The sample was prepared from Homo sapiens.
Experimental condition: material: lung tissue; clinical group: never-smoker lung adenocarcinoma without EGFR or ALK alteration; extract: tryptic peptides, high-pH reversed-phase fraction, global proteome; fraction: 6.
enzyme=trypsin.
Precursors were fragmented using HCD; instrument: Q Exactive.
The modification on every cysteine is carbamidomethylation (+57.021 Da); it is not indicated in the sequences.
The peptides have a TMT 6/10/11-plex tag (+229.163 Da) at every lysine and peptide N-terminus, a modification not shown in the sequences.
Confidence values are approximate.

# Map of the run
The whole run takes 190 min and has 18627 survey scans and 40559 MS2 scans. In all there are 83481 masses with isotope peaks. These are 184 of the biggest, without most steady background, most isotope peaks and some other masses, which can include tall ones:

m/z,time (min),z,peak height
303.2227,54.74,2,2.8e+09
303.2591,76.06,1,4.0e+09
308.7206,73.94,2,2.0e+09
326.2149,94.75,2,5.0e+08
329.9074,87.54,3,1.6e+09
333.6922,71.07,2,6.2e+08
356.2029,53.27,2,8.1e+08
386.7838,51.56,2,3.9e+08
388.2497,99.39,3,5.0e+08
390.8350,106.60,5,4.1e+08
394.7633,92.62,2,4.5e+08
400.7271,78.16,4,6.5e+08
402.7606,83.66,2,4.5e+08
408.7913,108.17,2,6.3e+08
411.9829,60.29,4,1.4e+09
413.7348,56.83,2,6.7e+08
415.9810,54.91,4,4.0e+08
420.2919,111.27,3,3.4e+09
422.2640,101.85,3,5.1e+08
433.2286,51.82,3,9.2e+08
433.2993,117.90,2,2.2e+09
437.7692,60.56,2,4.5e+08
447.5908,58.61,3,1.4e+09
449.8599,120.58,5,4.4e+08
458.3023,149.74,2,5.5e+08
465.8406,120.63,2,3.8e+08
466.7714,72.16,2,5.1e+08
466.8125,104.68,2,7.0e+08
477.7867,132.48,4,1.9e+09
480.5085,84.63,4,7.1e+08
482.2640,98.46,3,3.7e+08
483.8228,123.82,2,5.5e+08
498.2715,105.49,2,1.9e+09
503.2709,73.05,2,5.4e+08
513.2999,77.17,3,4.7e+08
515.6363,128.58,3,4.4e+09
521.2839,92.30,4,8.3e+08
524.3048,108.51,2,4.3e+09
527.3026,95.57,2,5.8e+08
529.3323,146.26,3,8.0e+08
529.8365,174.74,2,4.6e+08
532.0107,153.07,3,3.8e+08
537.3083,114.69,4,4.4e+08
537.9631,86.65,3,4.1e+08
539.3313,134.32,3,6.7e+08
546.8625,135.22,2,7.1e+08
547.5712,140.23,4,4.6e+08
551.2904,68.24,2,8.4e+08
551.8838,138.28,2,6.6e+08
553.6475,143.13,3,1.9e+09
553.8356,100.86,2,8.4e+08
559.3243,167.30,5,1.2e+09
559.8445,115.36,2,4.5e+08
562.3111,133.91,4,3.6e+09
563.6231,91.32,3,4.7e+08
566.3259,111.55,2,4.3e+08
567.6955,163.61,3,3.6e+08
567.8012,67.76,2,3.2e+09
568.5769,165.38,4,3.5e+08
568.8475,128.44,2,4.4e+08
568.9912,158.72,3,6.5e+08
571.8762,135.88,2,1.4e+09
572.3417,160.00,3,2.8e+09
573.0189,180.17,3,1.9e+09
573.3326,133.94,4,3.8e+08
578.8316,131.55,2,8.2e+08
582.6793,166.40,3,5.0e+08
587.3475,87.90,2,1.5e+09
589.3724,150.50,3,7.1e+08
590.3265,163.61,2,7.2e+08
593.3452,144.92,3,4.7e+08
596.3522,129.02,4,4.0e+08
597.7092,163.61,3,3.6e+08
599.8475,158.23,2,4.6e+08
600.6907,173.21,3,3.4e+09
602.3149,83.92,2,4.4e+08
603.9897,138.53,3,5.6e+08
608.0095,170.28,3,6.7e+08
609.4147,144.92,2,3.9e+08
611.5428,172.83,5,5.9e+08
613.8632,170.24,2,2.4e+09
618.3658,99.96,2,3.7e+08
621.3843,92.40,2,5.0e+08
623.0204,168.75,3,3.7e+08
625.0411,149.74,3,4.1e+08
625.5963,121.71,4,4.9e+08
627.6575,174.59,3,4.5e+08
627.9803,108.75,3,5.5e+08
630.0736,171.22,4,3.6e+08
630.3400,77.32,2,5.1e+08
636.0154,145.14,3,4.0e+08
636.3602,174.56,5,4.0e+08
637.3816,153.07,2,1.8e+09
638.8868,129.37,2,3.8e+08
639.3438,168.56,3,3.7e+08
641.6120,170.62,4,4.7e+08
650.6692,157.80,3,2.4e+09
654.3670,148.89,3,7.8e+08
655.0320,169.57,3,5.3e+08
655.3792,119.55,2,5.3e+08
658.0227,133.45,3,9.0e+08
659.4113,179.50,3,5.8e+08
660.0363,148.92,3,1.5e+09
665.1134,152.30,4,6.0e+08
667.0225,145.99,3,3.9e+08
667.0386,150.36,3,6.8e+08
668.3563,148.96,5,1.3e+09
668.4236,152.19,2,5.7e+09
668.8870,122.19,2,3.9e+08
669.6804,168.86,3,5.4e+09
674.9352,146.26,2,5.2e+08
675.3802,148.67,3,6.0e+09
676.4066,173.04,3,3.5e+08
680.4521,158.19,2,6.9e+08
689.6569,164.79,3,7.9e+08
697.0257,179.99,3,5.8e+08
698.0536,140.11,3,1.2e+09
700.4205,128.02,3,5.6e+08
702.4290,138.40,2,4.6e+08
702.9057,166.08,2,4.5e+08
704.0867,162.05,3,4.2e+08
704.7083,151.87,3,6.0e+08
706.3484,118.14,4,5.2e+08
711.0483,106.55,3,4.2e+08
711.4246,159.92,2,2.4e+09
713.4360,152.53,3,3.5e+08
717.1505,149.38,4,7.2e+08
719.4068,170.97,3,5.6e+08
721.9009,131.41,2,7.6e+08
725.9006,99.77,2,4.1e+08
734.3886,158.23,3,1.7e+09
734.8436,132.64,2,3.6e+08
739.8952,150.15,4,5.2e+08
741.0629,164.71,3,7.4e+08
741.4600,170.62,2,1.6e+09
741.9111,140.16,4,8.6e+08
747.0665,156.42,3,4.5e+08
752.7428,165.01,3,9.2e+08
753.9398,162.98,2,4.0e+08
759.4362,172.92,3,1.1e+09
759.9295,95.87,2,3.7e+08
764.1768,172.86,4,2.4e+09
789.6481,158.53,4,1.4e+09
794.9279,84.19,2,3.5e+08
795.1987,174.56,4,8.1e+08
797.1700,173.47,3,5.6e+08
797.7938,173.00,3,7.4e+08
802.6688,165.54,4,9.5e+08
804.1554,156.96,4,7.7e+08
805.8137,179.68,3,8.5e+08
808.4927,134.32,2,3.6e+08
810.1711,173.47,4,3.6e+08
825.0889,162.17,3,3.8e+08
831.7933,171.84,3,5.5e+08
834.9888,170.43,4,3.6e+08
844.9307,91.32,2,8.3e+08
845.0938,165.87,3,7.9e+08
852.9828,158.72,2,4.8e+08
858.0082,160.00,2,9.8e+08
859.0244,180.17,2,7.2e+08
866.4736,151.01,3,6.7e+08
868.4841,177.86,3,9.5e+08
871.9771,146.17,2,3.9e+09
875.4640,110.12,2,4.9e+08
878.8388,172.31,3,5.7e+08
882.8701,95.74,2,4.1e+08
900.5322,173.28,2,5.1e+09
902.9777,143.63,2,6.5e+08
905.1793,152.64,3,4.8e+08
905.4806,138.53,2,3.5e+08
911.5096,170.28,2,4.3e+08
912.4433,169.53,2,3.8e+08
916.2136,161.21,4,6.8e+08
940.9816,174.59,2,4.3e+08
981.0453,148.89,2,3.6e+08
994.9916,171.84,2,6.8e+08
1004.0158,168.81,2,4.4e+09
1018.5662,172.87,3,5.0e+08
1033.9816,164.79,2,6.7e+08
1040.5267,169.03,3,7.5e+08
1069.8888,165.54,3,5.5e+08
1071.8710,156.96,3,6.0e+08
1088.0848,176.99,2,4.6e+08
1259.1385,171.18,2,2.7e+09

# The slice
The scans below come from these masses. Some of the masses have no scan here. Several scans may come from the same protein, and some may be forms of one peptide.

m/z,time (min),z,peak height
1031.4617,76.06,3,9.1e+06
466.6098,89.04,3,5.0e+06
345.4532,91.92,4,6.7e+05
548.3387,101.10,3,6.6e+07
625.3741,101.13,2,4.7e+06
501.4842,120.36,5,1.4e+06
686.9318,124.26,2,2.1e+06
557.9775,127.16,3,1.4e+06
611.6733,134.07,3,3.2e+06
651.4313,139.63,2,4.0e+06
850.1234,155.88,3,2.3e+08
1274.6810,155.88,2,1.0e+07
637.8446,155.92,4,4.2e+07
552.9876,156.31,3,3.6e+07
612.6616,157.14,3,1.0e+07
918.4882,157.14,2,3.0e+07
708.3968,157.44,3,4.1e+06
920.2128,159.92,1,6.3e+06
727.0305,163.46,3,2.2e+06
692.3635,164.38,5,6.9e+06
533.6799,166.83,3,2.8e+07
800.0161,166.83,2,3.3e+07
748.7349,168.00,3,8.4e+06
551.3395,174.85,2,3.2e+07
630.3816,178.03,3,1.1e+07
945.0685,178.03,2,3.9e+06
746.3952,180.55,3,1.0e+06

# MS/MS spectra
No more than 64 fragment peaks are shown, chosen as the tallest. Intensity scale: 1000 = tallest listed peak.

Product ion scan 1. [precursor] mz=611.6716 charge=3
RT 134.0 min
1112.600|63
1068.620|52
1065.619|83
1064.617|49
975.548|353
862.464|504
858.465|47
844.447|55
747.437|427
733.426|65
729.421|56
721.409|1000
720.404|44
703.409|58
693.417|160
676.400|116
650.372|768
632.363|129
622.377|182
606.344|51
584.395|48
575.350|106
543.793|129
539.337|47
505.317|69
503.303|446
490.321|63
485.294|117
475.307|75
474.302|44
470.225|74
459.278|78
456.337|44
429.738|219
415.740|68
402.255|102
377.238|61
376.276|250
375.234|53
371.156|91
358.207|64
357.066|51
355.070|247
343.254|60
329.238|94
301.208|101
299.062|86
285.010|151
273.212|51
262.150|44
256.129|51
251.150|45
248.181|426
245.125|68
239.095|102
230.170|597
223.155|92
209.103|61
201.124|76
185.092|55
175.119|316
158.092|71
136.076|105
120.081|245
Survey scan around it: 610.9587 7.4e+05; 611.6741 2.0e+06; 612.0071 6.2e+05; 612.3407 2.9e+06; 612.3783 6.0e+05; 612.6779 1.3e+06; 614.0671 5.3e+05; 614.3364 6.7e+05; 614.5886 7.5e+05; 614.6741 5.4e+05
Suggested sequence: ATTFAHLDATTVLSR
P(correct): 0.99
From: ATP synthase F(1) complex subunit beta, mitochondrial (ATP5F1B, P06576)
Ion assignments: y1 at 175.119; y2 at 262.150; y3 at 375.234; y4 at 474.302; y5 at 575.350; y6 at 676.400; y7 at 747.437; y8 at 862.464; y9 at 975.548; y10 at 1112.600; b1 at 301.208; b2 at 402.255; b3 at 503.303; b4 at 650.372; b5 at 721.409; b6 at 858.465; b6²⁺ at 429.738; b8²⁺ at 543.793; y1-NH3 at 158.092; y2-NH3 at 245.125; y3-NH3 at 358.207; y7-H2O at 729.421; y8-H2O at 844.447; b3-H2O at 485.294; b4-H2O at 632.363; a1 at 273.212; a3 at 475.307; a4 at 622.377; a5 at 693.417; internal-TV at 201.124; internal-AH at 209.103; internal-HL-CO at 223.155; internal-HL at 251.150; immonium F at 120.081; cleaved tag at 230.170

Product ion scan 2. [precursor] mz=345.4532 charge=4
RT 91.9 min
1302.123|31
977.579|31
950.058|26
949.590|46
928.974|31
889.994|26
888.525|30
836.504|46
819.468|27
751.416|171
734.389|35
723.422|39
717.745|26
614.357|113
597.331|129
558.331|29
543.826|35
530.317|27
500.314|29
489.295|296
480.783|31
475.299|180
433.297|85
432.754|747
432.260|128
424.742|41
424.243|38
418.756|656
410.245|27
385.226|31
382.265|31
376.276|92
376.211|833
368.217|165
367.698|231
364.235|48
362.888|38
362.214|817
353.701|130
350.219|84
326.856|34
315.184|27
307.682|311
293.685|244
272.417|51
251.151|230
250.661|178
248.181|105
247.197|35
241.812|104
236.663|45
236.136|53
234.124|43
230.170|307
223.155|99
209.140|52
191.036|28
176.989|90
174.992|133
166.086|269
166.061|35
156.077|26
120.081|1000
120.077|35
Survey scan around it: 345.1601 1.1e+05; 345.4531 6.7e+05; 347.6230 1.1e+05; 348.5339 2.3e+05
Suggested sequence: NRNHLLHVF
P(correct): 0.99
From: Annexin A4 (ANXA4, P09525)
Ion assignments: y1 at 166.086; b2 at 500.314; b2²⁺ at 250.661; b3 at 614.357; b3²⁺ at 307.682; b4 at 751.416; b4²⁺ at 376.211; b5²⁺ at 432.754; b6 at 977.579; b6²⁺ at 489.295; b3-NH3 at 597.331; b4-NH3 at 734.389; b4-NH3²⁺ at 367.698; b5-NH3²⁺ at 424.243; b6-NH3²⁺ at 480.783; a4 at 723.422; a6 at 949.590; internal-HL-CO at 223.155; internal-HL at 251.151; internal-LHV at 350.219; internal-HLL at 364.235; immonium F at 120.081; cleaved tag at 230.170; b5-NH3²⁺ 13C at 424.742

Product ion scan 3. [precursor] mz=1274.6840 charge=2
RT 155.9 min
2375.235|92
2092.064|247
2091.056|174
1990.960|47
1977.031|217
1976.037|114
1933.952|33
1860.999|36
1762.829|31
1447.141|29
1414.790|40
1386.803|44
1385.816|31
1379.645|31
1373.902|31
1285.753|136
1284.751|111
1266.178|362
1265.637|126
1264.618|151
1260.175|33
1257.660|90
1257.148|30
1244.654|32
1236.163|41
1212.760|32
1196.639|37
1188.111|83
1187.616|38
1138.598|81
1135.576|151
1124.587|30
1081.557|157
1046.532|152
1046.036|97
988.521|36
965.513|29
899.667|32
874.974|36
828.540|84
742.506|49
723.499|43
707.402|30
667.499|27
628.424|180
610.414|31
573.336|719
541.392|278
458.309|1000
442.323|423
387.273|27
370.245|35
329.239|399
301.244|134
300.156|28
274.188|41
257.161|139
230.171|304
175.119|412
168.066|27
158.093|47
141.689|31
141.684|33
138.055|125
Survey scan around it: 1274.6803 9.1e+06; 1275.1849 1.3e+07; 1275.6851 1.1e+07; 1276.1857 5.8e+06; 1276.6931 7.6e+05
Suggested sequence: VLVSLSAGGRDEGNYLDDALVR
P(correct): 0.99
From: Annexin A4 (ANXA4, P09525)
Ion assignments: y1 at 175.119; y2 at 274.188; y3 at 387.273; y4 at 458.309; y5 at 573.336; y10 at 1135.576; y11 at 1264.618; y12 at 1379.645; b1 at 329.239; b2 at 442.323; b3 at 541.392; b4 at 628.424; b6 at 828.540; b11 at 1284.751; b12²⁺ at 707.402; b16 at 1860.999; b17 at 1976.037; b17²⁺ at 988.521; b18 at 2091.056; b18²⁺ at 1046.036; b19²⁺ at 1081.557; y1-NH3 at 158.093; y2-NH3 at 257.161; y3-NH3 at 370.245; y19-NH3 at 1990.960; b4-H2O at 610.414; b5-H2O at 723.499; a1 at 301.244; precursor-NH3²⁺ at 1266.178; internal-DAL at 300.156; cleaved tag at 230.171; b18²⁺ 13C at 1046.532; b11 13C at 1285.753; b17 13C at 1977.031; b18 13C at 2092.064

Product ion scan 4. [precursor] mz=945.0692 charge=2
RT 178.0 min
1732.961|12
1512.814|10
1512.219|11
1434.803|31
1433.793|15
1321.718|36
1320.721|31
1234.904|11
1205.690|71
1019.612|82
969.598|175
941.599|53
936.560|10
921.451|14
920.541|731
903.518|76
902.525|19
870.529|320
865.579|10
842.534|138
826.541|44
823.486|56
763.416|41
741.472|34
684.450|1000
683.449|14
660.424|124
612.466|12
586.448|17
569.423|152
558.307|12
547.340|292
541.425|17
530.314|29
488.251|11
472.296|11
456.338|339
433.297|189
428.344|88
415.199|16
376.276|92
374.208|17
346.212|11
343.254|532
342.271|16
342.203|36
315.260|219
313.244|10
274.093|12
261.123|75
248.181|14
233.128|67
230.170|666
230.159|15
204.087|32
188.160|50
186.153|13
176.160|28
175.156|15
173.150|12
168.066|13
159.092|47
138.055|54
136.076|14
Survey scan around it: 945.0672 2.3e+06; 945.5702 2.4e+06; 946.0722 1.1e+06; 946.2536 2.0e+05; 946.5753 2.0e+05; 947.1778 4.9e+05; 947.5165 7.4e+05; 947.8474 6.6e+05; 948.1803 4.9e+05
Suggested sequence: LILDWVPYINGK
P(correct): 0.99
From: Cytochrome b-c1 complex subunit 10 (UQCR11, O14957)
Ion assignments: y1 at 376.276; y2 at 433.297; y3 at 547.340; y4 at 660.424; y5 at 823.486; y6 at 920.541; y7 at 1019.612; y8 at 1205.690; y9 at 1320.721; y10 at 1433.793; b1 at 343.254; b2 at 456.338; b3 at 569.423; b4 at 684.450; b5 at 870.529; b6 at 969.598; y3-NH3 at 530.314; y6-NH3 at 903.518; a1 at 315.260; a2 at 428.344; a3 at 541.425; a5 at 842.534; a6 at 941.599; precursor-NH3²⁺ at 936.560; internal-PY-CO at 233.128; internal-PY at 261.123; internal-ILD at 342.203; internal-PYI at 374.208; internal-LDW at 415.199; internal-PYIN at 488.251; immonium Y at 136.076; immonium W at 159.092; cleaved tag at 230.170; y9 13C at 1321.718

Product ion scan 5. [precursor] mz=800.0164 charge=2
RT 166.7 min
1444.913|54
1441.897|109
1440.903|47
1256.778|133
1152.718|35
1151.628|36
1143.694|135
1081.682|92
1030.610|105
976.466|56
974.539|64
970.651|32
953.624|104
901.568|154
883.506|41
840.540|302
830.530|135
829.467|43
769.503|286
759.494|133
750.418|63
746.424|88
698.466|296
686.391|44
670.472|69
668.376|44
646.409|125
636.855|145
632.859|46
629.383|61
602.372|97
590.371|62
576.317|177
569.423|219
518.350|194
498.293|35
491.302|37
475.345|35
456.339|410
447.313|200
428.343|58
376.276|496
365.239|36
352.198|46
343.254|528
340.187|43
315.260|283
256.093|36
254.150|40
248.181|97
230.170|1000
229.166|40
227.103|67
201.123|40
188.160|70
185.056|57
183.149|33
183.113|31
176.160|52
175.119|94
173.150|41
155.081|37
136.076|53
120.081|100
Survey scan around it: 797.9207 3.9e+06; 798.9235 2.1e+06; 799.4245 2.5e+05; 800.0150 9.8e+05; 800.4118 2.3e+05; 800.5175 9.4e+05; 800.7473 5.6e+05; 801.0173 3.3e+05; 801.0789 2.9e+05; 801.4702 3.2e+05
Suggested sequence: IILEAALQAAK
P(correct): 0.99
From: Golgin subfamily A member 3 (GOLGA3, Q08378)
Ion assignments: y1 at 376.276; y2 at 447.313; y3 at 518.350; y4 at 646.409; y5 at 759.494; y6 at 830.530; y7 at 901.568; y8 at 1030.610; y9 at 1143.694; y10 at 1256.778; b1 at 343.254; b2 at 456.339; b3 at 569.423; b4 at 698.466; b5 at 769.503; b6 at 840.540; b7 at 953.624; b8 at 1081.682; b9 at 1152.718; y4-NH3 at 629.383; a1 at 315.260; a2 at 428.343; a4 at 670.472; cleaved tag at 230.170

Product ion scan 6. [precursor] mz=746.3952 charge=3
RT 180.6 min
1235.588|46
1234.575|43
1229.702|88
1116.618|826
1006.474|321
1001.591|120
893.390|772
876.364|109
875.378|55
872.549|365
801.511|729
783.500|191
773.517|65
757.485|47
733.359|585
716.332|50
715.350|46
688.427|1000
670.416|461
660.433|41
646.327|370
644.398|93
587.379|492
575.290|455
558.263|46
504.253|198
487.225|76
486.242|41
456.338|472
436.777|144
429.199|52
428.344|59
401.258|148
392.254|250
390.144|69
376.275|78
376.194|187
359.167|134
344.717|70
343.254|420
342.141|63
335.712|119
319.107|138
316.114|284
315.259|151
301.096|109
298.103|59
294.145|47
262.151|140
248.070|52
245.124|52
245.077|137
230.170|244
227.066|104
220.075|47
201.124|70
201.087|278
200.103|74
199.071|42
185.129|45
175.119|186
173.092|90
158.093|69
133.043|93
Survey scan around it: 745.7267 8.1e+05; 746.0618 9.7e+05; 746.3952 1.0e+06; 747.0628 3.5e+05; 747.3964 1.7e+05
Suggested sequence: IIMTLAEDLLCSAAQNSR as its M+2 isotope
P(correct): 0.99
From: HEAT repeat-containing protein 5A (HEATR5A, Q86XA9)
Ion assignments: y1 at 175.119; y2 at 262.151; y3 at 376.194; y4 at 504.253; y5 at 575.290; y6 at 646.327; y7 at 733.359; y8 at 893.390; y9 at 1006.474; y11 at 1234.575; b1 at 343.254; b2 at 456.338; b3 at 587.379; b4 at 688.427; b5 at 801.511; b6 at 872.549; b7 at 1001.591; b8 at 1116.618; b9 at 1229.702; y1-NH3 at 158.093; y2-NH3 at 245.124; y3-NH3 at 359.167; y4-H2O at 486.242; y4-NH3 at 487.225; y5-NH3 at 558.263; y7-H2O at 715.350; y7-NH3 at 716.332; y8-H2O at 875.378; y8-NH3 at 876.364; b4-H2O at 670.416; b5-H2O at 783.500; a1 at 315.259; a2 at 428.344; a4 at 660.433; a5 at 773.517; internal-AE-CO at 173.092; internal-LA at 185.129; internal-AQ at 200.103; internal-AE at 201.087; internal-CS-CO at 220.075; internal-ED-H2O at 227.066; internal-ED at 245.077; internal-CS at 248.070; internal-AED-H2O at 298.103; internal-CSA-H2O at 301.096; internal-AED at 316.114; internal-CSA at 319.107; internal-CSAA at 390.144; internal-LAED at 429.199; immonium C(cam) at 133.043; cleaved tag at 230.170; y11 13C at 1235.588

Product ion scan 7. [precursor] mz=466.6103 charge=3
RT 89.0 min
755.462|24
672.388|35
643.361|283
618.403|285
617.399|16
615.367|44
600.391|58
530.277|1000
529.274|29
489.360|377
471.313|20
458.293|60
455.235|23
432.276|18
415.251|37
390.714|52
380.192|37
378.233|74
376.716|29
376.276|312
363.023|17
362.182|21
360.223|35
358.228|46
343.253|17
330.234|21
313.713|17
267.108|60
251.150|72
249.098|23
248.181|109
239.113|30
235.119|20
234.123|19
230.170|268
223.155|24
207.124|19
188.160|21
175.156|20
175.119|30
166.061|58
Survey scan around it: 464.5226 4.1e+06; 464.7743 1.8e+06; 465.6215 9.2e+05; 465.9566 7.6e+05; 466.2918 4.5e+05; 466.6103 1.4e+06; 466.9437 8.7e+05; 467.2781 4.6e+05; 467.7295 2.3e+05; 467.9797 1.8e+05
Suggested sequence: QGDIHELK
P(correct): 0.99
From: Keratin, type I cytoskeletal 23 (KRT23, Q9C075) (or a close relative), a common contaminant
Ion assignments: y1 at 376.276; y2 at 489.360; y3 at 618.403; y4 at 755.462; y4²⁺ at 378.233; b1 at 358.228; b2 at 415.251; b3 at 530.277; b4 at 643.361; b5²⁺ at 390.714; b6²⁺ at 455.235; y3-H2O at 600.391; a1 at 330.234; a4 at 615.367; internal-IH-CO at 223.155; internal-HE-CO at 239.113; internal-HE-H2O at 249.098; internal-IH at 251.150; internal-HE at 267.108; internal-IHE-H2O at 362.182; internal-IHE at 380.192; cleaved tag at 230.170

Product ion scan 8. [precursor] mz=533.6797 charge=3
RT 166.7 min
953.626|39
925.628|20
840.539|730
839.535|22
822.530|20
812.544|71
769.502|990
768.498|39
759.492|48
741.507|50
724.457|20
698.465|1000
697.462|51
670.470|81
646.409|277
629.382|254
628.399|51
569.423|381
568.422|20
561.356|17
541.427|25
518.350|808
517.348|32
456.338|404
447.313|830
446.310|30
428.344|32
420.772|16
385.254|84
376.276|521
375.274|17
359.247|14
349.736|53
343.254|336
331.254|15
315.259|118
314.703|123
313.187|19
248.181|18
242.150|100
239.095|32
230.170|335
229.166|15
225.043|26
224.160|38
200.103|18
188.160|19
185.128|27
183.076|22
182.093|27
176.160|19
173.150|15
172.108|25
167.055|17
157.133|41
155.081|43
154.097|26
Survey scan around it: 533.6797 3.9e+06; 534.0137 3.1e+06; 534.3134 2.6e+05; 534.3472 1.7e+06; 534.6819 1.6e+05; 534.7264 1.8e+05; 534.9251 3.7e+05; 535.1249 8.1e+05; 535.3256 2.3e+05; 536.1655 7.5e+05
The same neutral mass as scan 5, at another charge and at about the same time. Recurring here: that scan's b5, b6, b7, y1, y2, y3, y4 and y5.
Suggested sequence: IILEAALQAAK
P(correct): 0.99
From: Golgin subfamily A member 3 (GOLGA3, Q08378)
Ion assignments: y1 at 376.276; y2 at 447.313; y2²⁺ at 224.160; y3 at 518.350; y4 at 646.409; y5 at 759.492; b1 at 343.254; b2 at 456.338; b3 at 569.423; b4 at 698.465; b5 at 769.502; b6 at 840.539; b7 at 953.626; y1-NH3 at 359.247; y4-H2O at 628.399; y4-NH3 at 629.382; b6-H2O at 822.530; a1 at 315.259; a2 at 428.344; a3 at 541.427; a4 at 670.470; a5 at 741.507; a6 at 812.544; a7 at 925.628; internal-AL-CO at 157.133; internal-QA-CO at 172.108; internal-AL at 185.128; internal-QA at 200.103; internal-LQ at 242.150; internal-ALQ at 313.187; cleaved tag at 230.170

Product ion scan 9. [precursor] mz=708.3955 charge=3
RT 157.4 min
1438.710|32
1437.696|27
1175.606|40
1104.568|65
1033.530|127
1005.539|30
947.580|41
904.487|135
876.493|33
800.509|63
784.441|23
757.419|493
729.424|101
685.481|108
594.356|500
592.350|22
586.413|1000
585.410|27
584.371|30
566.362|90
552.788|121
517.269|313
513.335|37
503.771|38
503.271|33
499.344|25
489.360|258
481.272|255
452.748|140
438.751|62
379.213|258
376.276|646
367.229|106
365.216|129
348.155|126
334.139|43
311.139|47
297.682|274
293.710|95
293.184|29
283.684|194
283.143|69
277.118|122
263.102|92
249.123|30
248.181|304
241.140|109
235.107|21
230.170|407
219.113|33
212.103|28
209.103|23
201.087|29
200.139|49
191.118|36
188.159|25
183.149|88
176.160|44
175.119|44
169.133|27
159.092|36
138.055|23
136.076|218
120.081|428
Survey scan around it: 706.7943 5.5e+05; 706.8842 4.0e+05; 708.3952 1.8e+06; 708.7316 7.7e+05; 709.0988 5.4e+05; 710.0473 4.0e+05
Suggested sequence: HNLYFEAAFDVPLK as its M+1 isotope
P(correct): 0.99
From: Biotinidase (BTD, P43251)
Ion assignments: y1 at 376.276; y2 at 489.360; y3 at 586.413; y3²⁺ at 293.710; y4 at 685.481; y5 at 800.509; y6 at 947.580; b1 at 367.229; b2 at 481.272; b2²⁺ at 241.140; b3 at 594.356; b3²⁺ at 297.682; b4 at 757.419; b4²⁺ at 379.213; b5 at 904.487; b5²⁺ at 452.748; b6 at 1033.530; b6²⁺ at 517.269; b7 at 1104.568; b7²⁺ at 552.788; b8 at 1175.606; b10 at 1437.696; a3 at 566.362; a4 at 729.424; a5 at 876.493; a6 at 1005.539; internal-AF-CO at 191.118; internal-EA at 201.087; internal-AF at 219.113; internal-FD-CO at 235.107; internal-FE-CO at 249.123; internal-FD at 263.102; internal-FE at 277.118; internal-YF-CO at 283.143; internal-YF at 311.139; internal-AFD at 334.139; internal-FEA at 348.155; immonium F at 120.081; immonium Y at 136.076; cleaved tag at 230.170; b10 13C at 1438.710

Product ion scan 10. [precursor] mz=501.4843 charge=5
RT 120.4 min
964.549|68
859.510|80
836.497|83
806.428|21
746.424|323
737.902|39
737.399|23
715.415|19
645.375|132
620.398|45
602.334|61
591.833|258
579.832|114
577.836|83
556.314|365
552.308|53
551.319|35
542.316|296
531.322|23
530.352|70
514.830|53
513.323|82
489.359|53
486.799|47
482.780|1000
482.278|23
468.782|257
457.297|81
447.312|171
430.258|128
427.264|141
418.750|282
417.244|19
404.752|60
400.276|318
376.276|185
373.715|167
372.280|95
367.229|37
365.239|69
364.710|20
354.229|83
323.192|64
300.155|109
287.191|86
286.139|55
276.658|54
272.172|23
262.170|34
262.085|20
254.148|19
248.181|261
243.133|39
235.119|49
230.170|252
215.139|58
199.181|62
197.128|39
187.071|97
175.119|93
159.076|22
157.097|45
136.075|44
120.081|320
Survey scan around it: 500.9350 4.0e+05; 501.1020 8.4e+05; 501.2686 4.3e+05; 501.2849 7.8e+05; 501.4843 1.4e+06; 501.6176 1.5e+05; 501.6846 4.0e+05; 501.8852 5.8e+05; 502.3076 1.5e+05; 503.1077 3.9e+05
Suggested sequence: RHLAEQFAVGEIITDM(ox)AK
P(correct): 0.90
From: Serine/threonine-protein kinase VRK1 (VRK1, Q99986)
Ion assignments: y1 at 376.276; y2 at 447.312; b2²⁺ at 262.170; b4²⁺ at 354.229; b5 at 836.497; b5²⁺ at 418.750; b6 at 964.549; b6²⁺ at 482.780; b7²⁺ at 556.314; b8²⁺ at 591.833; y3-CH4SO at 530.352; y4-CH4SO at 645.375; y5-CH4SO at 746.424; y6-CH4SO at 859.510; internal-VGE at 286.139; internal-GEI at 300.155; immonium F at 120.081; cleaved tag at 230.170

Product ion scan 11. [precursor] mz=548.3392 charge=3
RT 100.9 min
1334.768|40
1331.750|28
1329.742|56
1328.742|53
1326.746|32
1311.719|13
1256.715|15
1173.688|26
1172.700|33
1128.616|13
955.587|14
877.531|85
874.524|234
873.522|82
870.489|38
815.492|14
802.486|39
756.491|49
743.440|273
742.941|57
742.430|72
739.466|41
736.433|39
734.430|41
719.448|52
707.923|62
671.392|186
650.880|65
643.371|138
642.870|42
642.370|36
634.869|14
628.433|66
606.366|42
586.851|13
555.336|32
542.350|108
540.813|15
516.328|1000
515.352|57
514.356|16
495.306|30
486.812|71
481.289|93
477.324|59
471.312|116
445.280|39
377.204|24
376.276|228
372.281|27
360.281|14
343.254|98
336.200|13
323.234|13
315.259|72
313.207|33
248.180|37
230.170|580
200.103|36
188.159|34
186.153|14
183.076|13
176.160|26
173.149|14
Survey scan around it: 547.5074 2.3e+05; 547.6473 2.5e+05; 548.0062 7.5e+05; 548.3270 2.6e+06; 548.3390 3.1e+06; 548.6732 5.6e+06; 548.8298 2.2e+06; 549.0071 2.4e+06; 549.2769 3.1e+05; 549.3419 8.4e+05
Suggested sequence: LQAEAQQLRK
P(correct): 0.99
From: Hsp90 co-chaperone Cdc37 (CDC37, Q16543)
Ion assignments: y1 at 376.276; y3²⁺ at 323.234; y6²⁺ at 486.812; y8 at 1172.700; y8²⁺ at 586.851; y9²⁺ at 650.880; b1 at 343.254; b2 at 471.312; b3 at 542.350; b4 at 671.392; b5 at 742.430; b6 at 870.489; y2-NH3 at 515.352; y3-NH3 at 628.433; y4-NH3 at 756.491; y6-NH3 at 955.587; y9-NH3²⁺ at 642.370; a1 at 315.259; a3 at 514.356; cleaved tag at 230.170; y9-NH3²⁺ 13C at 642.870

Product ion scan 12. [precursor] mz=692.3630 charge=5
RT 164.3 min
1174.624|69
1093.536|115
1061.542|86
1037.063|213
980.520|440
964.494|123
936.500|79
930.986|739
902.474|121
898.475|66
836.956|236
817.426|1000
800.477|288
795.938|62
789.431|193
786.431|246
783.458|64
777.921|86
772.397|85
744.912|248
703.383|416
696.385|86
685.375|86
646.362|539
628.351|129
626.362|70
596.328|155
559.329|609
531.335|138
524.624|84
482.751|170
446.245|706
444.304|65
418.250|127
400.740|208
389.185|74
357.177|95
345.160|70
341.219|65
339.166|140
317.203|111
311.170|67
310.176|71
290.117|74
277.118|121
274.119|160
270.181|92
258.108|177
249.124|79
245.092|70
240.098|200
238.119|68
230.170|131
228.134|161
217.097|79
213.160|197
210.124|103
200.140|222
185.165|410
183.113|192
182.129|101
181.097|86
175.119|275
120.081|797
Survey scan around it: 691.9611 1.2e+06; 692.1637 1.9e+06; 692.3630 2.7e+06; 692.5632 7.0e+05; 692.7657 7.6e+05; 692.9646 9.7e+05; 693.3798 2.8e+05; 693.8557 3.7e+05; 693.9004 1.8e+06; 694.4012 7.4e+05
Suggested sequence: SELSGNFEQVIVGMM(ox)TPTVLYDVQELRR as its M+1 isotope
P(correct): 0.50
Could also be: SELSGNFEQVIVGM(ox)MTPTVLYDVQELRR as its M+1 isotope [0.50]
The doubt is over which residue is modified.
From: Annexin A4 (ANXA4, P09525)
Ion assignments under the best match: y1 at 175.119; y3 at 444.304; y6 at 800.477; y6²⁺ at 400.740; y9²⁺ at 596.328; y11²⁺ at 696.385; y12²⁺ at 744.912; b1 at 317.203; b2 at 446.245; b3 at 559.329; b4 at 646.362; b5 at 703.383; b6 at 817.426; b7 at 964.494; b8 at 1093.536; y7-NH3 at 898.475; y8-NH3 at 1061.542; y9-NH3 at 1174.624; y13-H2O²⁺ at 786.431; b4-H2O at 628.351; b5-H2O at 685.375; a2 at 418.250; a3 at 531.335; a6 at 789.431; a7 at 936.500; internal-VI-CO at 185.165; internal-QV-CO at 200.140; internal-VI at 213.160; internal-QV at 228.134; internal-EQ-H2O at 240.098; internal-FE-CO at 249.124; internal-EQ at 258.108; internal-IVG at 270.181; internal-FE at 277.118; internal-EQV-H2O at 339.166; internal-QVI at 341.219; internal-EQV at 357.177; immonium F at 120.081; cleaved tag at 230.170

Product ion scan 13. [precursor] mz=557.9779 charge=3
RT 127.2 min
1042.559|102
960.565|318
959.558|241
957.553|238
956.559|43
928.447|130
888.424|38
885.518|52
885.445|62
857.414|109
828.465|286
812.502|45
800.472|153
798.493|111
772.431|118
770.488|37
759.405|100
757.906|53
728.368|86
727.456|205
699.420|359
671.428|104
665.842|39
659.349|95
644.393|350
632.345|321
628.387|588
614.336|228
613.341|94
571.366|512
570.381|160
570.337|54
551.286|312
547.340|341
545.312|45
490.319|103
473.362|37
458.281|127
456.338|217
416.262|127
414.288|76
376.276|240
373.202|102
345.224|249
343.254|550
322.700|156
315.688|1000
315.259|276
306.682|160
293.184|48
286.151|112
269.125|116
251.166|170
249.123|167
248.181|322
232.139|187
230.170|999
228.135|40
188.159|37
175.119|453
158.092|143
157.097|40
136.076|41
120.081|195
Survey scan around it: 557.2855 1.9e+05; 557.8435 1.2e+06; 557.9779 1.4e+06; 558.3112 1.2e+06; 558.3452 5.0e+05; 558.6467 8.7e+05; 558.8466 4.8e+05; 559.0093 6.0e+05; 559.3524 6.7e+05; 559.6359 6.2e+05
Suggested sequence: LLDGVAEDERLGR
P(correct): 0.99
From: Polycystin-2 (PKD2, Q13563)
Ion assignments: y1 at 175.119; y2 at 232.139; y3 at 345.224; y4²⁺ at 251.166; y5²⁺ at 315.688; y6²⁺ at 373.202; y10²⁺ at 551.286; b1 at 343.254; b2 at 456.338; b3 at 571.366; b4 at 628.387; b5 at 727.456; b6 at 798.493; b8 at 1042.559; y1-NH3 at 158.092; y5-NH3 at 613.341; y5-H2O²⁺ at 306.682; y6-NH3 at 728.368; y7-NH3 at 857.414; y8-NH3 at 928.447; a1 at 315.259; internal-GV at 157.097; internal-GVA at 228.135; internal-ER at 286.151; cleaved tag at 230.170

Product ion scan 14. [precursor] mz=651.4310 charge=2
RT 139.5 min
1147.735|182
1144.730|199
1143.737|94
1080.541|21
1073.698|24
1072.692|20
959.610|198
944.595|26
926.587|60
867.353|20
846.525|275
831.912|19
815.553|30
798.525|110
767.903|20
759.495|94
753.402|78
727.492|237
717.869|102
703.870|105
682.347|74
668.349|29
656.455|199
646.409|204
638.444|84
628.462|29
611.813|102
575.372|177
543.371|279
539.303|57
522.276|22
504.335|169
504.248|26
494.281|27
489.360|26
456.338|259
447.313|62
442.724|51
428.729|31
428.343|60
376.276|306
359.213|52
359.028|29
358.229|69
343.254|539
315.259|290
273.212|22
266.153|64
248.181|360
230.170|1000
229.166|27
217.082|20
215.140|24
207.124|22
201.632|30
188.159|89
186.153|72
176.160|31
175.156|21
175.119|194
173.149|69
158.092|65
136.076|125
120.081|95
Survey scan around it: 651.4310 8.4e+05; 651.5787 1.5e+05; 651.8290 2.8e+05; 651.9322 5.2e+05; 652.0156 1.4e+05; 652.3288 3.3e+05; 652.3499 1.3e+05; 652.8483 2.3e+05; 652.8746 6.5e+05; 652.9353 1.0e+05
Suggested sequence: LISLAAQK
P(correct): 0.99
From: Transcription initiation factor TFIID subunit 10 (TAF10, Q12962)
Ion assignments: y1 at 376.276; y2 at 504.335; y3 at 575.372; y4 at 646.409; y5 at 759.495; y6 at 846.525; y7 at 959.610; b1 at 343.254; b2 at 456.338; b3 at 543.371; b4 at 656.455; b5 at 727.492; b6 at 798.525; b7 at 926.587; b4-H2O at 638.444; a1 at 315.259; a2 at 428.343; a4 at 628.462; cleaved tag at 230.170

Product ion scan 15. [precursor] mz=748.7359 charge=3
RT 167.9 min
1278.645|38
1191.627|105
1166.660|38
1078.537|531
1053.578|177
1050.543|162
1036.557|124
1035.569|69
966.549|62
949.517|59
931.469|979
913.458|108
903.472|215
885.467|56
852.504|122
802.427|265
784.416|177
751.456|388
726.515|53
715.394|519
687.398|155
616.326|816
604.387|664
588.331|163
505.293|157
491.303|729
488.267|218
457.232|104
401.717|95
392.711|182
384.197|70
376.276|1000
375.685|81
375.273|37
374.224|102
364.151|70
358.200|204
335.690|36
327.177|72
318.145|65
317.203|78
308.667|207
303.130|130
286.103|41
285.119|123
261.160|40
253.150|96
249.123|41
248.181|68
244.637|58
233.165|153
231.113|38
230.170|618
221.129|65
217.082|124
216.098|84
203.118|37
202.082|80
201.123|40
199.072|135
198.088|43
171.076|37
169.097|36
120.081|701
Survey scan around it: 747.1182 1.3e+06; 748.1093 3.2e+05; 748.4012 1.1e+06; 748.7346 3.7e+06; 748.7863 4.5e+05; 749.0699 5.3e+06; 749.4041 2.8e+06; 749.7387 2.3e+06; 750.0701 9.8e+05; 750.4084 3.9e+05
Suggested sequence: SGNQVSEFISNTFLDK
P(correct): 0.99
From: 3',5'-cyclic-AMP phosphodiesterase 4D (PDE4D, Q08499)
Ion assignments: y1 at 376.276; y2 at 491.303; y3 at 604.387; y4 at 751.456; y5 at 852.504; y6 at 966.549; y7 at 1053.578; y8 at 1166.660; b1 at 317.203; b2 at 374.224; b3 at 488.267; b4 at 616.326; b5 at 715.394; b6 at 802.427; b7 at 931.469; b8 at 1078.537; b9 at 1191.627; b10 at 1278.645; y6-NH3 at 949.517; y7-H2O at 1035.569; y7-NH3 at 1036.557; b6-H2O at 784.416; b7-H2O at 913.458; a4 at 588.331; a5 at 687.398; a7 at 903.472; a8 at 1050.543; internal-NT-H2O at 198.088; internal-SE-H2O at 199.072; internal-IS at 201.123; internal-SN at 202.082; internal-NT at 216.098; internal-SE at 217.082; internal-TF-CO at 221.129; internal-TF-H2O at 231.113; internal-FI-CO at 233.165; internal-TF at 249.123; internal-FI at 261.160; internal-SNT-H2O at 285.119; internal-SNT at 303.130; internal-SEF at 364.151; immonium F at 120.081; cleaved tag at 230.170

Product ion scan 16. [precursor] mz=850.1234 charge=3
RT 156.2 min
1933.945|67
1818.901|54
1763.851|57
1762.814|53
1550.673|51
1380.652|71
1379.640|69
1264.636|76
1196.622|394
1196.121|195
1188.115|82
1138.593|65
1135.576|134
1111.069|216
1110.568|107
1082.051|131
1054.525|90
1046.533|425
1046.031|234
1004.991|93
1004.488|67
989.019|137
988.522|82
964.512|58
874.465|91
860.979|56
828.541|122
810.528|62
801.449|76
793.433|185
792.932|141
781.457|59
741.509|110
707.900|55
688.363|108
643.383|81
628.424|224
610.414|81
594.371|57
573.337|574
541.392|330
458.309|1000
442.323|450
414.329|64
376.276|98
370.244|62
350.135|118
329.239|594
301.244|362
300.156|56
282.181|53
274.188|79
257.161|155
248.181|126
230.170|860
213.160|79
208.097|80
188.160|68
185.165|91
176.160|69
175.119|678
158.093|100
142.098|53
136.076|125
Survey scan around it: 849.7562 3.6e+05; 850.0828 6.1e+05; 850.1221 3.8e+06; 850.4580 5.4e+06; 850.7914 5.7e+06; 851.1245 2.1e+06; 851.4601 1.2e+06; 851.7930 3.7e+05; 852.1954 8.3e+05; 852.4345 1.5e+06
Same neutral mass as scan 3, at another charge and at about the same time. Recurring here: that scan's b17²⁺, b18²⁺, y1, y2, y4, y5, y10 and y12.
Suggested sequence: VLVSLSAGGRDEGNYLDDALVR
P(correct): 0.99
From: Annexin A4 (ANXA4, P09525)
Ion assignments: y1 at 175.119; y2 at 274.188; y4 at 458.309; y5 at 573.337; y6 at 688.363; y7 at 801.449; y8 at 964.512; y10 at 1135.576; y12 at 1379.640; y19²⁺ at 1004.488; y21²⁺ at 1110.568; b1 at 329.239; b2 at 442.323; b3 at 541.392; b4 at 628.424; b5 at 741.509; b6 at 828.541; b14²⁺ at 792.932; b15²⁺ at 874.465; b17²⁺ at 988.522; b18²⁺ at 1046.031; y1-NH3 at 158.093; y2-NH3 at 257.161; y3-NH3 at 370.244; b4-H2O at 610.414; b6-H2O at 810.528; a1 at 301.244; a2 at 414.329; internal-LV-CO at 185.165; internal-LV at 213.160; internal-DAL at 300.156; immonium Y at 136.076; cleaved tag at 230.170; b14²⁺ 13C at 793.433; b17²⁺ 13C at 989.019; y19²⁺ 13C at 1004.991; b18²⁺ 13C at 1046.533; y21²⁺ 13C at 1111.069; y12 13C at 1380.652

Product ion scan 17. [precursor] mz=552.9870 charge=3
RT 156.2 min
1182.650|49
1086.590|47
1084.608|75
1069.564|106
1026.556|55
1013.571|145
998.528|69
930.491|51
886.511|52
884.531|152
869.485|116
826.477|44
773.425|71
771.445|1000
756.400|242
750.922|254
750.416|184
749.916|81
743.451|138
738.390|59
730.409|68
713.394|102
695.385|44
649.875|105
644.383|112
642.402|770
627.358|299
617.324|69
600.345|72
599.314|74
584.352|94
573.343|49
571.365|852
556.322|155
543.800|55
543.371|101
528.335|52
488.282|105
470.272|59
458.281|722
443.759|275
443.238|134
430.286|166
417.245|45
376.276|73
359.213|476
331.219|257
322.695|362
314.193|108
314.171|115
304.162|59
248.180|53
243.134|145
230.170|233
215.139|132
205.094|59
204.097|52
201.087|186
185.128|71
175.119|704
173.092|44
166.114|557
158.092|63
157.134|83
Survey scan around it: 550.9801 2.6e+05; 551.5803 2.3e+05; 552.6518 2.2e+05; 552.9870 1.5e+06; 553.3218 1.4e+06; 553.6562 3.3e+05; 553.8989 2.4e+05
Suggested sequence: EVLAELEALERR
P(correct): 0.99
From: Phosphoenolpyruvate carboxykinase [GTP], mitochondrial (PCK2, Q16822)
Ion assignments: y1 at 175.119; y2 at 331.219; y2²⁺ at 166.114; y4 at 573.343; y5 at 644.383; y5²⁺ at 322.695; y6 at 773.425; y7 at 886.511; y7²⁺ at 443.759; y9 at 1086.590; y9²⁺ at 543.800; y10²⁺ at 600.345; y11²⁺ at 649.875; b1 at 359.213; b2 at 458.281; b3 at 571.365; b4 at 642.402; b5 at 771.445; b6 at 884.531; b7 at 1013.571; b8 at 1084.608; y1-NH3 at 158.092; y2-NH3 at 314.193; y3-NH3 at 443.238; y4-NH3 at 556.322; y5-NH3 at 627.358; y6-NH3 at 756.400; y7-NH3 at 869.485; y8-NH3 at 998.528; y9-NH3 at 1069.564; y10-NH3 at 1182.650; a2 at 430.286; a3 at 543.371; a5 at 743.451; internal-LA-CO at 157.134; internal-AE-CO at 173.092; internal-LA at 185.128; internal-AE at 201.087; internal-EL-CO at 215.139; internal-EL at 243.134; internal-LAE at 314.171; internal-ALER at 470.272; cleaved tag at 230.170

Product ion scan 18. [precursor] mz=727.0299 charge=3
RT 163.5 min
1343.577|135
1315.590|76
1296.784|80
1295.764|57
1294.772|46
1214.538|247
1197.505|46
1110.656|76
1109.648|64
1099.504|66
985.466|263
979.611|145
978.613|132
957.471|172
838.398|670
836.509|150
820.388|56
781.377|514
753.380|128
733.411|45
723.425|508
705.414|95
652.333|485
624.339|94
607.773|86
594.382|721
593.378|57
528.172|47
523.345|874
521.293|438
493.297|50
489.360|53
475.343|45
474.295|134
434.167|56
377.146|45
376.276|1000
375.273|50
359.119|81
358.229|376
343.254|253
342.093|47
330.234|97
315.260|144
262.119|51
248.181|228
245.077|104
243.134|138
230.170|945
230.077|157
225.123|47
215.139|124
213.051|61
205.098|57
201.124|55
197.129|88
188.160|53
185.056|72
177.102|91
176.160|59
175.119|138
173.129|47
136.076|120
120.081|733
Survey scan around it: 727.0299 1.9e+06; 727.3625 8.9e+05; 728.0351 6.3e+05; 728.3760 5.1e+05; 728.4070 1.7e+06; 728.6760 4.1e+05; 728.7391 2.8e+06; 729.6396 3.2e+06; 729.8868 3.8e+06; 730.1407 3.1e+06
Suggested sequence: QYMEGFNDELEAFK
P(correct): 0.99
From: Hsp90 co-chaperone Cdc37 (CDC37, Q16543)
Ion assignments: y1 at 376.276; y2 at 523.345; y3 at 594.382; y4 at 723.425; y5 at 836.509; b1 at 358.229; b2 at 521.293; b3 at 652.333; b4 at 781.377; b5 at 838.398; b6 at 985.466; b7 at 1099.504; b8 at 1214.538; b9 at 1343.577; y4-H2O at 705.414; b5-H2O at 820.388; b8-NH3 at 1197.505; a1 at 330.234; a2 at 493.297; a3 at 624.339; a4 at 753.380; a6 at 957.471; a9 at 1315.590; internal-GF-CO at 177.102; internal-GF at 205.098; internal-EL-CO at 215.139; internal-EL-H2O at 225.123; internal-ND at 230.077; internal-EL at 243.134; internal-DE at 245.077; internal-FN at 262.119; internal-NDE at 359.119; internal-FND at 377.146; internal-GFND at 434.167; immonium F at 120.081; immonium Y at 136.076; cleaved tag at 230.170

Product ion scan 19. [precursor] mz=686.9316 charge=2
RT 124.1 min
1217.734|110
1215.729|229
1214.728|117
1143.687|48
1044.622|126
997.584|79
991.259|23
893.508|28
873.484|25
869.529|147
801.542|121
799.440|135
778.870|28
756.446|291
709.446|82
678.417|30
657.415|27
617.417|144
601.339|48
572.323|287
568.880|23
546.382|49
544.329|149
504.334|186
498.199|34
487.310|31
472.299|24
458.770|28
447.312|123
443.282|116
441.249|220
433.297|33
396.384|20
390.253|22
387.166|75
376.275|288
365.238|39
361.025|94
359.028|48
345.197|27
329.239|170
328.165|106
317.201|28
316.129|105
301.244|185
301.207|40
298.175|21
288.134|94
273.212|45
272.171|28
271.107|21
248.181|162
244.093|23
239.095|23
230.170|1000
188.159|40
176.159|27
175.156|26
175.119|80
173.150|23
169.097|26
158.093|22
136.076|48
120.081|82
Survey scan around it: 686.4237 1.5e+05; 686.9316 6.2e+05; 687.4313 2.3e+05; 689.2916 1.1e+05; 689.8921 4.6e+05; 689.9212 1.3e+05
Suggested sequence: VNELAIQK
P(correct): 0.99
From: Phosphatidylinositol 4,5-bisphosphate 3-kinase catalytic subunit beta isoform (PIK3CB, P42338)
Ion assignments: y1 at 376.275; y2 at 504.334; y3 at 617.417; y5 at 801.542; y7 at 1044.622; b1 at 329.239; b2 at 443.282; b3 at 572.323; b5 at 756.446; b6 at 869.529; b7 at 997.584; y2-NH3 at 487.310; a1 at 301.244; a3 at 544.329; precursor-NH3²⁺ at 678.417; cleaved tag at 230.170

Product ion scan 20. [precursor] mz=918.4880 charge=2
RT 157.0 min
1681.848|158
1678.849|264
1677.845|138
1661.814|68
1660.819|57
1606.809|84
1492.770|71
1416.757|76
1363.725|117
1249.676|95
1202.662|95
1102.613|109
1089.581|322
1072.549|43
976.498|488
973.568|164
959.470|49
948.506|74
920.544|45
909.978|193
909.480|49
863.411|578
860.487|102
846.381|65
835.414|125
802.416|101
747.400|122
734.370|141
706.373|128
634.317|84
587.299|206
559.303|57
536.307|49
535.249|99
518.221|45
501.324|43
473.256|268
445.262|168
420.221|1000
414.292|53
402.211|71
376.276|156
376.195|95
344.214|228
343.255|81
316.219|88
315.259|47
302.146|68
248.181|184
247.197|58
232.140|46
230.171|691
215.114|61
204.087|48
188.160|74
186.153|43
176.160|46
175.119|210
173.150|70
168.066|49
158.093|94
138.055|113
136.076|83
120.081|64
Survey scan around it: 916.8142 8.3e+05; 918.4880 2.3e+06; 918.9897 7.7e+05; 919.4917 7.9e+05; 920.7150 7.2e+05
Suggested sequence: NENFEIIIVDTSGR
P(correct): 0.99
From: Signal recognition particle subunit SRP54 (SRP54, P61011)
Ion assignments: y1 at 175.119; y2 at 232.140; y4 at 420.221; y5 at 535.249; y6 at 634.317; y7 at 747.400; y8 at 860.487; y9 at 973.568; y10 at 1102.613; y11 at 1249.676; y12 at 1363.725; y13 at 1492.770; b1 at 344.214; b2 at 473.256; b3 at 587.299; b4 at 734.370; b5 at 863.411; b6 at 976.498; b7 at 1089.581; b8 at 1202.662; b10 at 1416.757; y1-NH3 at 158.093; y2-NH3 at 215.114; y3-NH3 at 302.146; y4-H2O at 402.211; y5-NH3 at 518.221; b5-NH3 at 846.381; b6-NH3 at 959.470; b7-NH3 at 1072.549; a1 at 316.219; a2 at 445.262; a3 at 559.303; a4 at 706.373; a5 at 835.414; a6 at 948.506; precursor-H2O²⁺ at 909.480; precursor-NH3²⁺ at 909.978; immonium F at 120.081; cleaved tag at 230.171

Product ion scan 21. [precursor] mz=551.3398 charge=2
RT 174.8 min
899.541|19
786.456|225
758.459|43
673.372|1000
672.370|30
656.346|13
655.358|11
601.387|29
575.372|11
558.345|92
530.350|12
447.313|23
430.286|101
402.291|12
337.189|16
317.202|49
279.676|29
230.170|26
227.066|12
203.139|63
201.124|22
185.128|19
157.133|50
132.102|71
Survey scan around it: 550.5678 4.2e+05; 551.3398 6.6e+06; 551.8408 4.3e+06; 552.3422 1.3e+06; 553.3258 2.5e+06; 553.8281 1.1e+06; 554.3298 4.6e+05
Suggested sequence: SLQDIIAI
P(correct): 0.99
From: ATP synthase F(1) complex subunit beta, mitochondrial (ATP5F1B, P06576)
Ion assignments: y1 at 132.102; y2 at 203.139; b1 at 317.202; b2 at 430.286; b3 at 558.345; b4 at 673.372; b5 at 786.456; b6 at 899.541; y2-H2O at 185.128; b4-H2O at 655.358; b4-NH3 at 656.346; a2 at 402.291; a3 at 530.350; a5 at 758.459; cleaved tag at 230.170

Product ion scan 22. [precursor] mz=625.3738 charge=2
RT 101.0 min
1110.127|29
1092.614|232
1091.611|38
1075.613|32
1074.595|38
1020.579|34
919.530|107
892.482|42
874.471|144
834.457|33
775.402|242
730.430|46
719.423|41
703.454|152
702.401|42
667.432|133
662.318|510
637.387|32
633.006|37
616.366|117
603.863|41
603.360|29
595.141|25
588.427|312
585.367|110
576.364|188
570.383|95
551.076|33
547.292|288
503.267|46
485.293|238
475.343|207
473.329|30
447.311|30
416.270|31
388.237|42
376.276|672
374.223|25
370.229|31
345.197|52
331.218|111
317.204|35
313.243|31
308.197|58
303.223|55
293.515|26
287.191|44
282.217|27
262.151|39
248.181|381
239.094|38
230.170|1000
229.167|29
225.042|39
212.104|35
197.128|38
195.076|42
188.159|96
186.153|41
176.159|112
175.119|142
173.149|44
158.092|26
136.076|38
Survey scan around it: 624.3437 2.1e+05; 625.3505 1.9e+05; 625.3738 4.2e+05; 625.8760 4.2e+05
Suggested sequence: TTDDIVK
P(correct): 0.95
From: Rab-like protein 6 (RABL6, Q3YEC7)
Ion assignments: y1 at 376.276; y2 at 475.343; y3 at 588.427; y4 at 703.454; y6 at 919.530; b1 at 331.218; b3 at 547.292; b4 at 662.318; b5 at 775.402; b6 at 874.471; a1 at 303.223; precursor-H2O²⁺ at 616.366; cleaved tag at 230.170

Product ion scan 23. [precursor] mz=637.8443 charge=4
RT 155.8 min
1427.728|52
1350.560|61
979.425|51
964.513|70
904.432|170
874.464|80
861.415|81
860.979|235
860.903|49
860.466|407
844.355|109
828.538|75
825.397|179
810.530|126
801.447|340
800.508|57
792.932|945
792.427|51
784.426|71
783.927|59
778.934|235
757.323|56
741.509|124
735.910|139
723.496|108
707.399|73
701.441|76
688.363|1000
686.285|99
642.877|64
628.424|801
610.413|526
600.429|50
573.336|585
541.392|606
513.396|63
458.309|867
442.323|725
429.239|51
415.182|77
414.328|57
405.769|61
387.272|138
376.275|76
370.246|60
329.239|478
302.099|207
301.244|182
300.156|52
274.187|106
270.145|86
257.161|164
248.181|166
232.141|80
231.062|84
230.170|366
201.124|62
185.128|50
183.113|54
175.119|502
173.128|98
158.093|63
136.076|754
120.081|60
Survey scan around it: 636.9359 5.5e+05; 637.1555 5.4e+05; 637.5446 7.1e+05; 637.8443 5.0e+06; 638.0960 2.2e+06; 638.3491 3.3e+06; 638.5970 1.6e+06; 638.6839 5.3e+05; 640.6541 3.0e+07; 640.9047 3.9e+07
Same neutral mass as scan 16, at another charge and at about the same time. Shared peaks include scan 16's b15²⁺, y1, y2, y4, y5, y6, y7 and y8.
Suggested sequence: VLVSLSAGGRDEGNYLDDALVR
P(correct): 0.99
From: Annexin A4 (ANXA4, P09525)
Ion assignments: y1 at 175.119; y2 at 274.187; y3 at 387.272; y4 at 458.309; y5 at 573.336; y6 at 688.363; y7 at 801.447; y8 at 964.513; y15²⁺ at 825.397; y17²⁺ at 904.432; b1 at 329.239; b2 at 442.323; b3 at 541.392; b4 at 628.424; b5 at 741.509; b6 at 828.538; b11²⁺ at 642.877; b12²⁺ at 707.399; b13²⁺ at 735.910; b14²⁺ at 792.932; b15²⁺ at 874.464; y1-NH3 at 158.093; y2-NH3 at 257.161; y3-NH3 at 370.246; y7-NH3 at 784.426; b4-H2O at 610.413; b5-H2O at 723.496; b6-H2O at 810.530; b14-H2O²⁺ at 783.927; a1 at 301.244; a2 at 414.328; a3 at 513.396; a4 at 600.429; internal-SL-CO at 173.128; internal-SL-H2O at 183.113; internal-AL at 185.128; internal-SL at 201.124; internal-DD at 231.062; internal-DAL at 300.156; internal-DEG at 302.099; internal-LDDA at 415.182; immonium Y at 136.076; cleaved tag at 230.170

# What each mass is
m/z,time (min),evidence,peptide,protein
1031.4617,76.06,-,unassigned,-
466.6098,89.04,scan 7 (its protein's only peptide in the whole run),QGDIHELK,"KRT23 (or a close relative), a contaminant (rests on one peptide)"
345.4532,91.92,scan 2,NRNHLLHVF,ANXA4
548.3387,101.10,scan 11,LQAEAQQLRK,CDC37
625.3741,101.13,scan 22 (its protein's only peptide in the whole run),TTDDIVK,RABL6 (rests on one peptide)
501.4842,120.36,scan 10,RHLAEQFAVGEIITDM(ox)AK,VRK1
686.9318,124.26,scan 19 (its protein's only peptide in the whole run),VNELAIQK,PIK3CB (rests on one peptide)
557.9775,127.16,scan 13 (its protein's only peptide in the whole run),LLDGVAEDERLGR,PKD2 (rests on one peptide)
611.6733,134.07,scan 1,ATTFAHLDATTVLSR,ATP5F1B
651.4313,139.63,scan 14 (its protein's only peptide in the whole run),LISLAAQK,TAF10 (rests on one peptide)
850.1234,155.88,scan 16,VLVSLSAGGRDEGNYLDDALVR,ANXA4
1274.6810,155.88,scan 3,VLVSLSAGGRDEGNYLDDALVR,ANXA4
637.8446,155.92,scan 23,VLVSLSAGGRDEGNYLDDALVR,ANXA4
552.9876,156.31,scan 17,EVLAELEALERR,PCK2
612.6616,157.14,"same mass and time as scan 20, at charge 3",NENFEIIIVDTSGR,SRP54
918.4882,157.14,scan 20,NENFEIIIVDTSGR,SRP54
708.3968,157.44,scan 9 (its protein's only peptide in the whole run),HNLYFEAAFDVPLK as its M+1 isotope,BTD (rests on one peptide)
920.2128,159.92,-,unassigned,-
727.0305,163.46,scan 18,QYMEGFNDELEAFK,CDC37
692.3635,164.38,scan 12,SELSGNFEQVIVGMM(ox)TPTVLYDVQELRR as its M+1 isotope (site uncertain),ANXA4
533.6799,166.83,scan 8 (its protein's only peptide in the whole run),IILEAALQAAK,GOLGA3 (rests on one peptide)
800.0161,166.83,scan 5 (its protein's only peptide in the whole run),IILEAALQAAK,GOLGA3 (rests on one peptide)
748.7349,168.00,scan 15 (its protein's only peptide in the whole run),SGNQVSEFISNTFLDK,PDE4D (rests on one peptide)
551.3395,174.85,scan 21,SLQDIIAI,ATP5F1B
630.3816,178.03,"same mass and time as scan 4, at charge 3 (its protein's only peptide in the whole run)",LILDWVPYINGK,UQCR11 (rests on one peptide)
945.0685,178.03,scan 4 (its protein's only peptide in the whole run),LILDWVPYINGK,UQCR11 (rests on one peptide)
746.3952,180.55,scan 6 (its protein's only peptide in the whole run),IIMTLAEDLLCSAAQNSR as its M+2 isotope,HEATR5A (rests on one peptide)

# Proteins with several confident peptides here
- Scans 1 and 21: 2 peptides of ATP synthase F(1) complex subunit beta, mitochondrial (ATP5F1B, P06576). These scans cover residues 373-387 and 433-440 of its 529 residues.
- Scans 2, 3, 12, 16 and 23: 3 peptides of Annexin A4 (ANXA4, P09525). These scans cover residues 70-97, 151-172 and 201-209 of its 319 residues.
- Scans 11 and 18: 2 peptides of Hsp90 co-chaperone Cdc37 (CDC37, Q16543). These scans cover residues 84-93 and 247-260 of its 378 residues.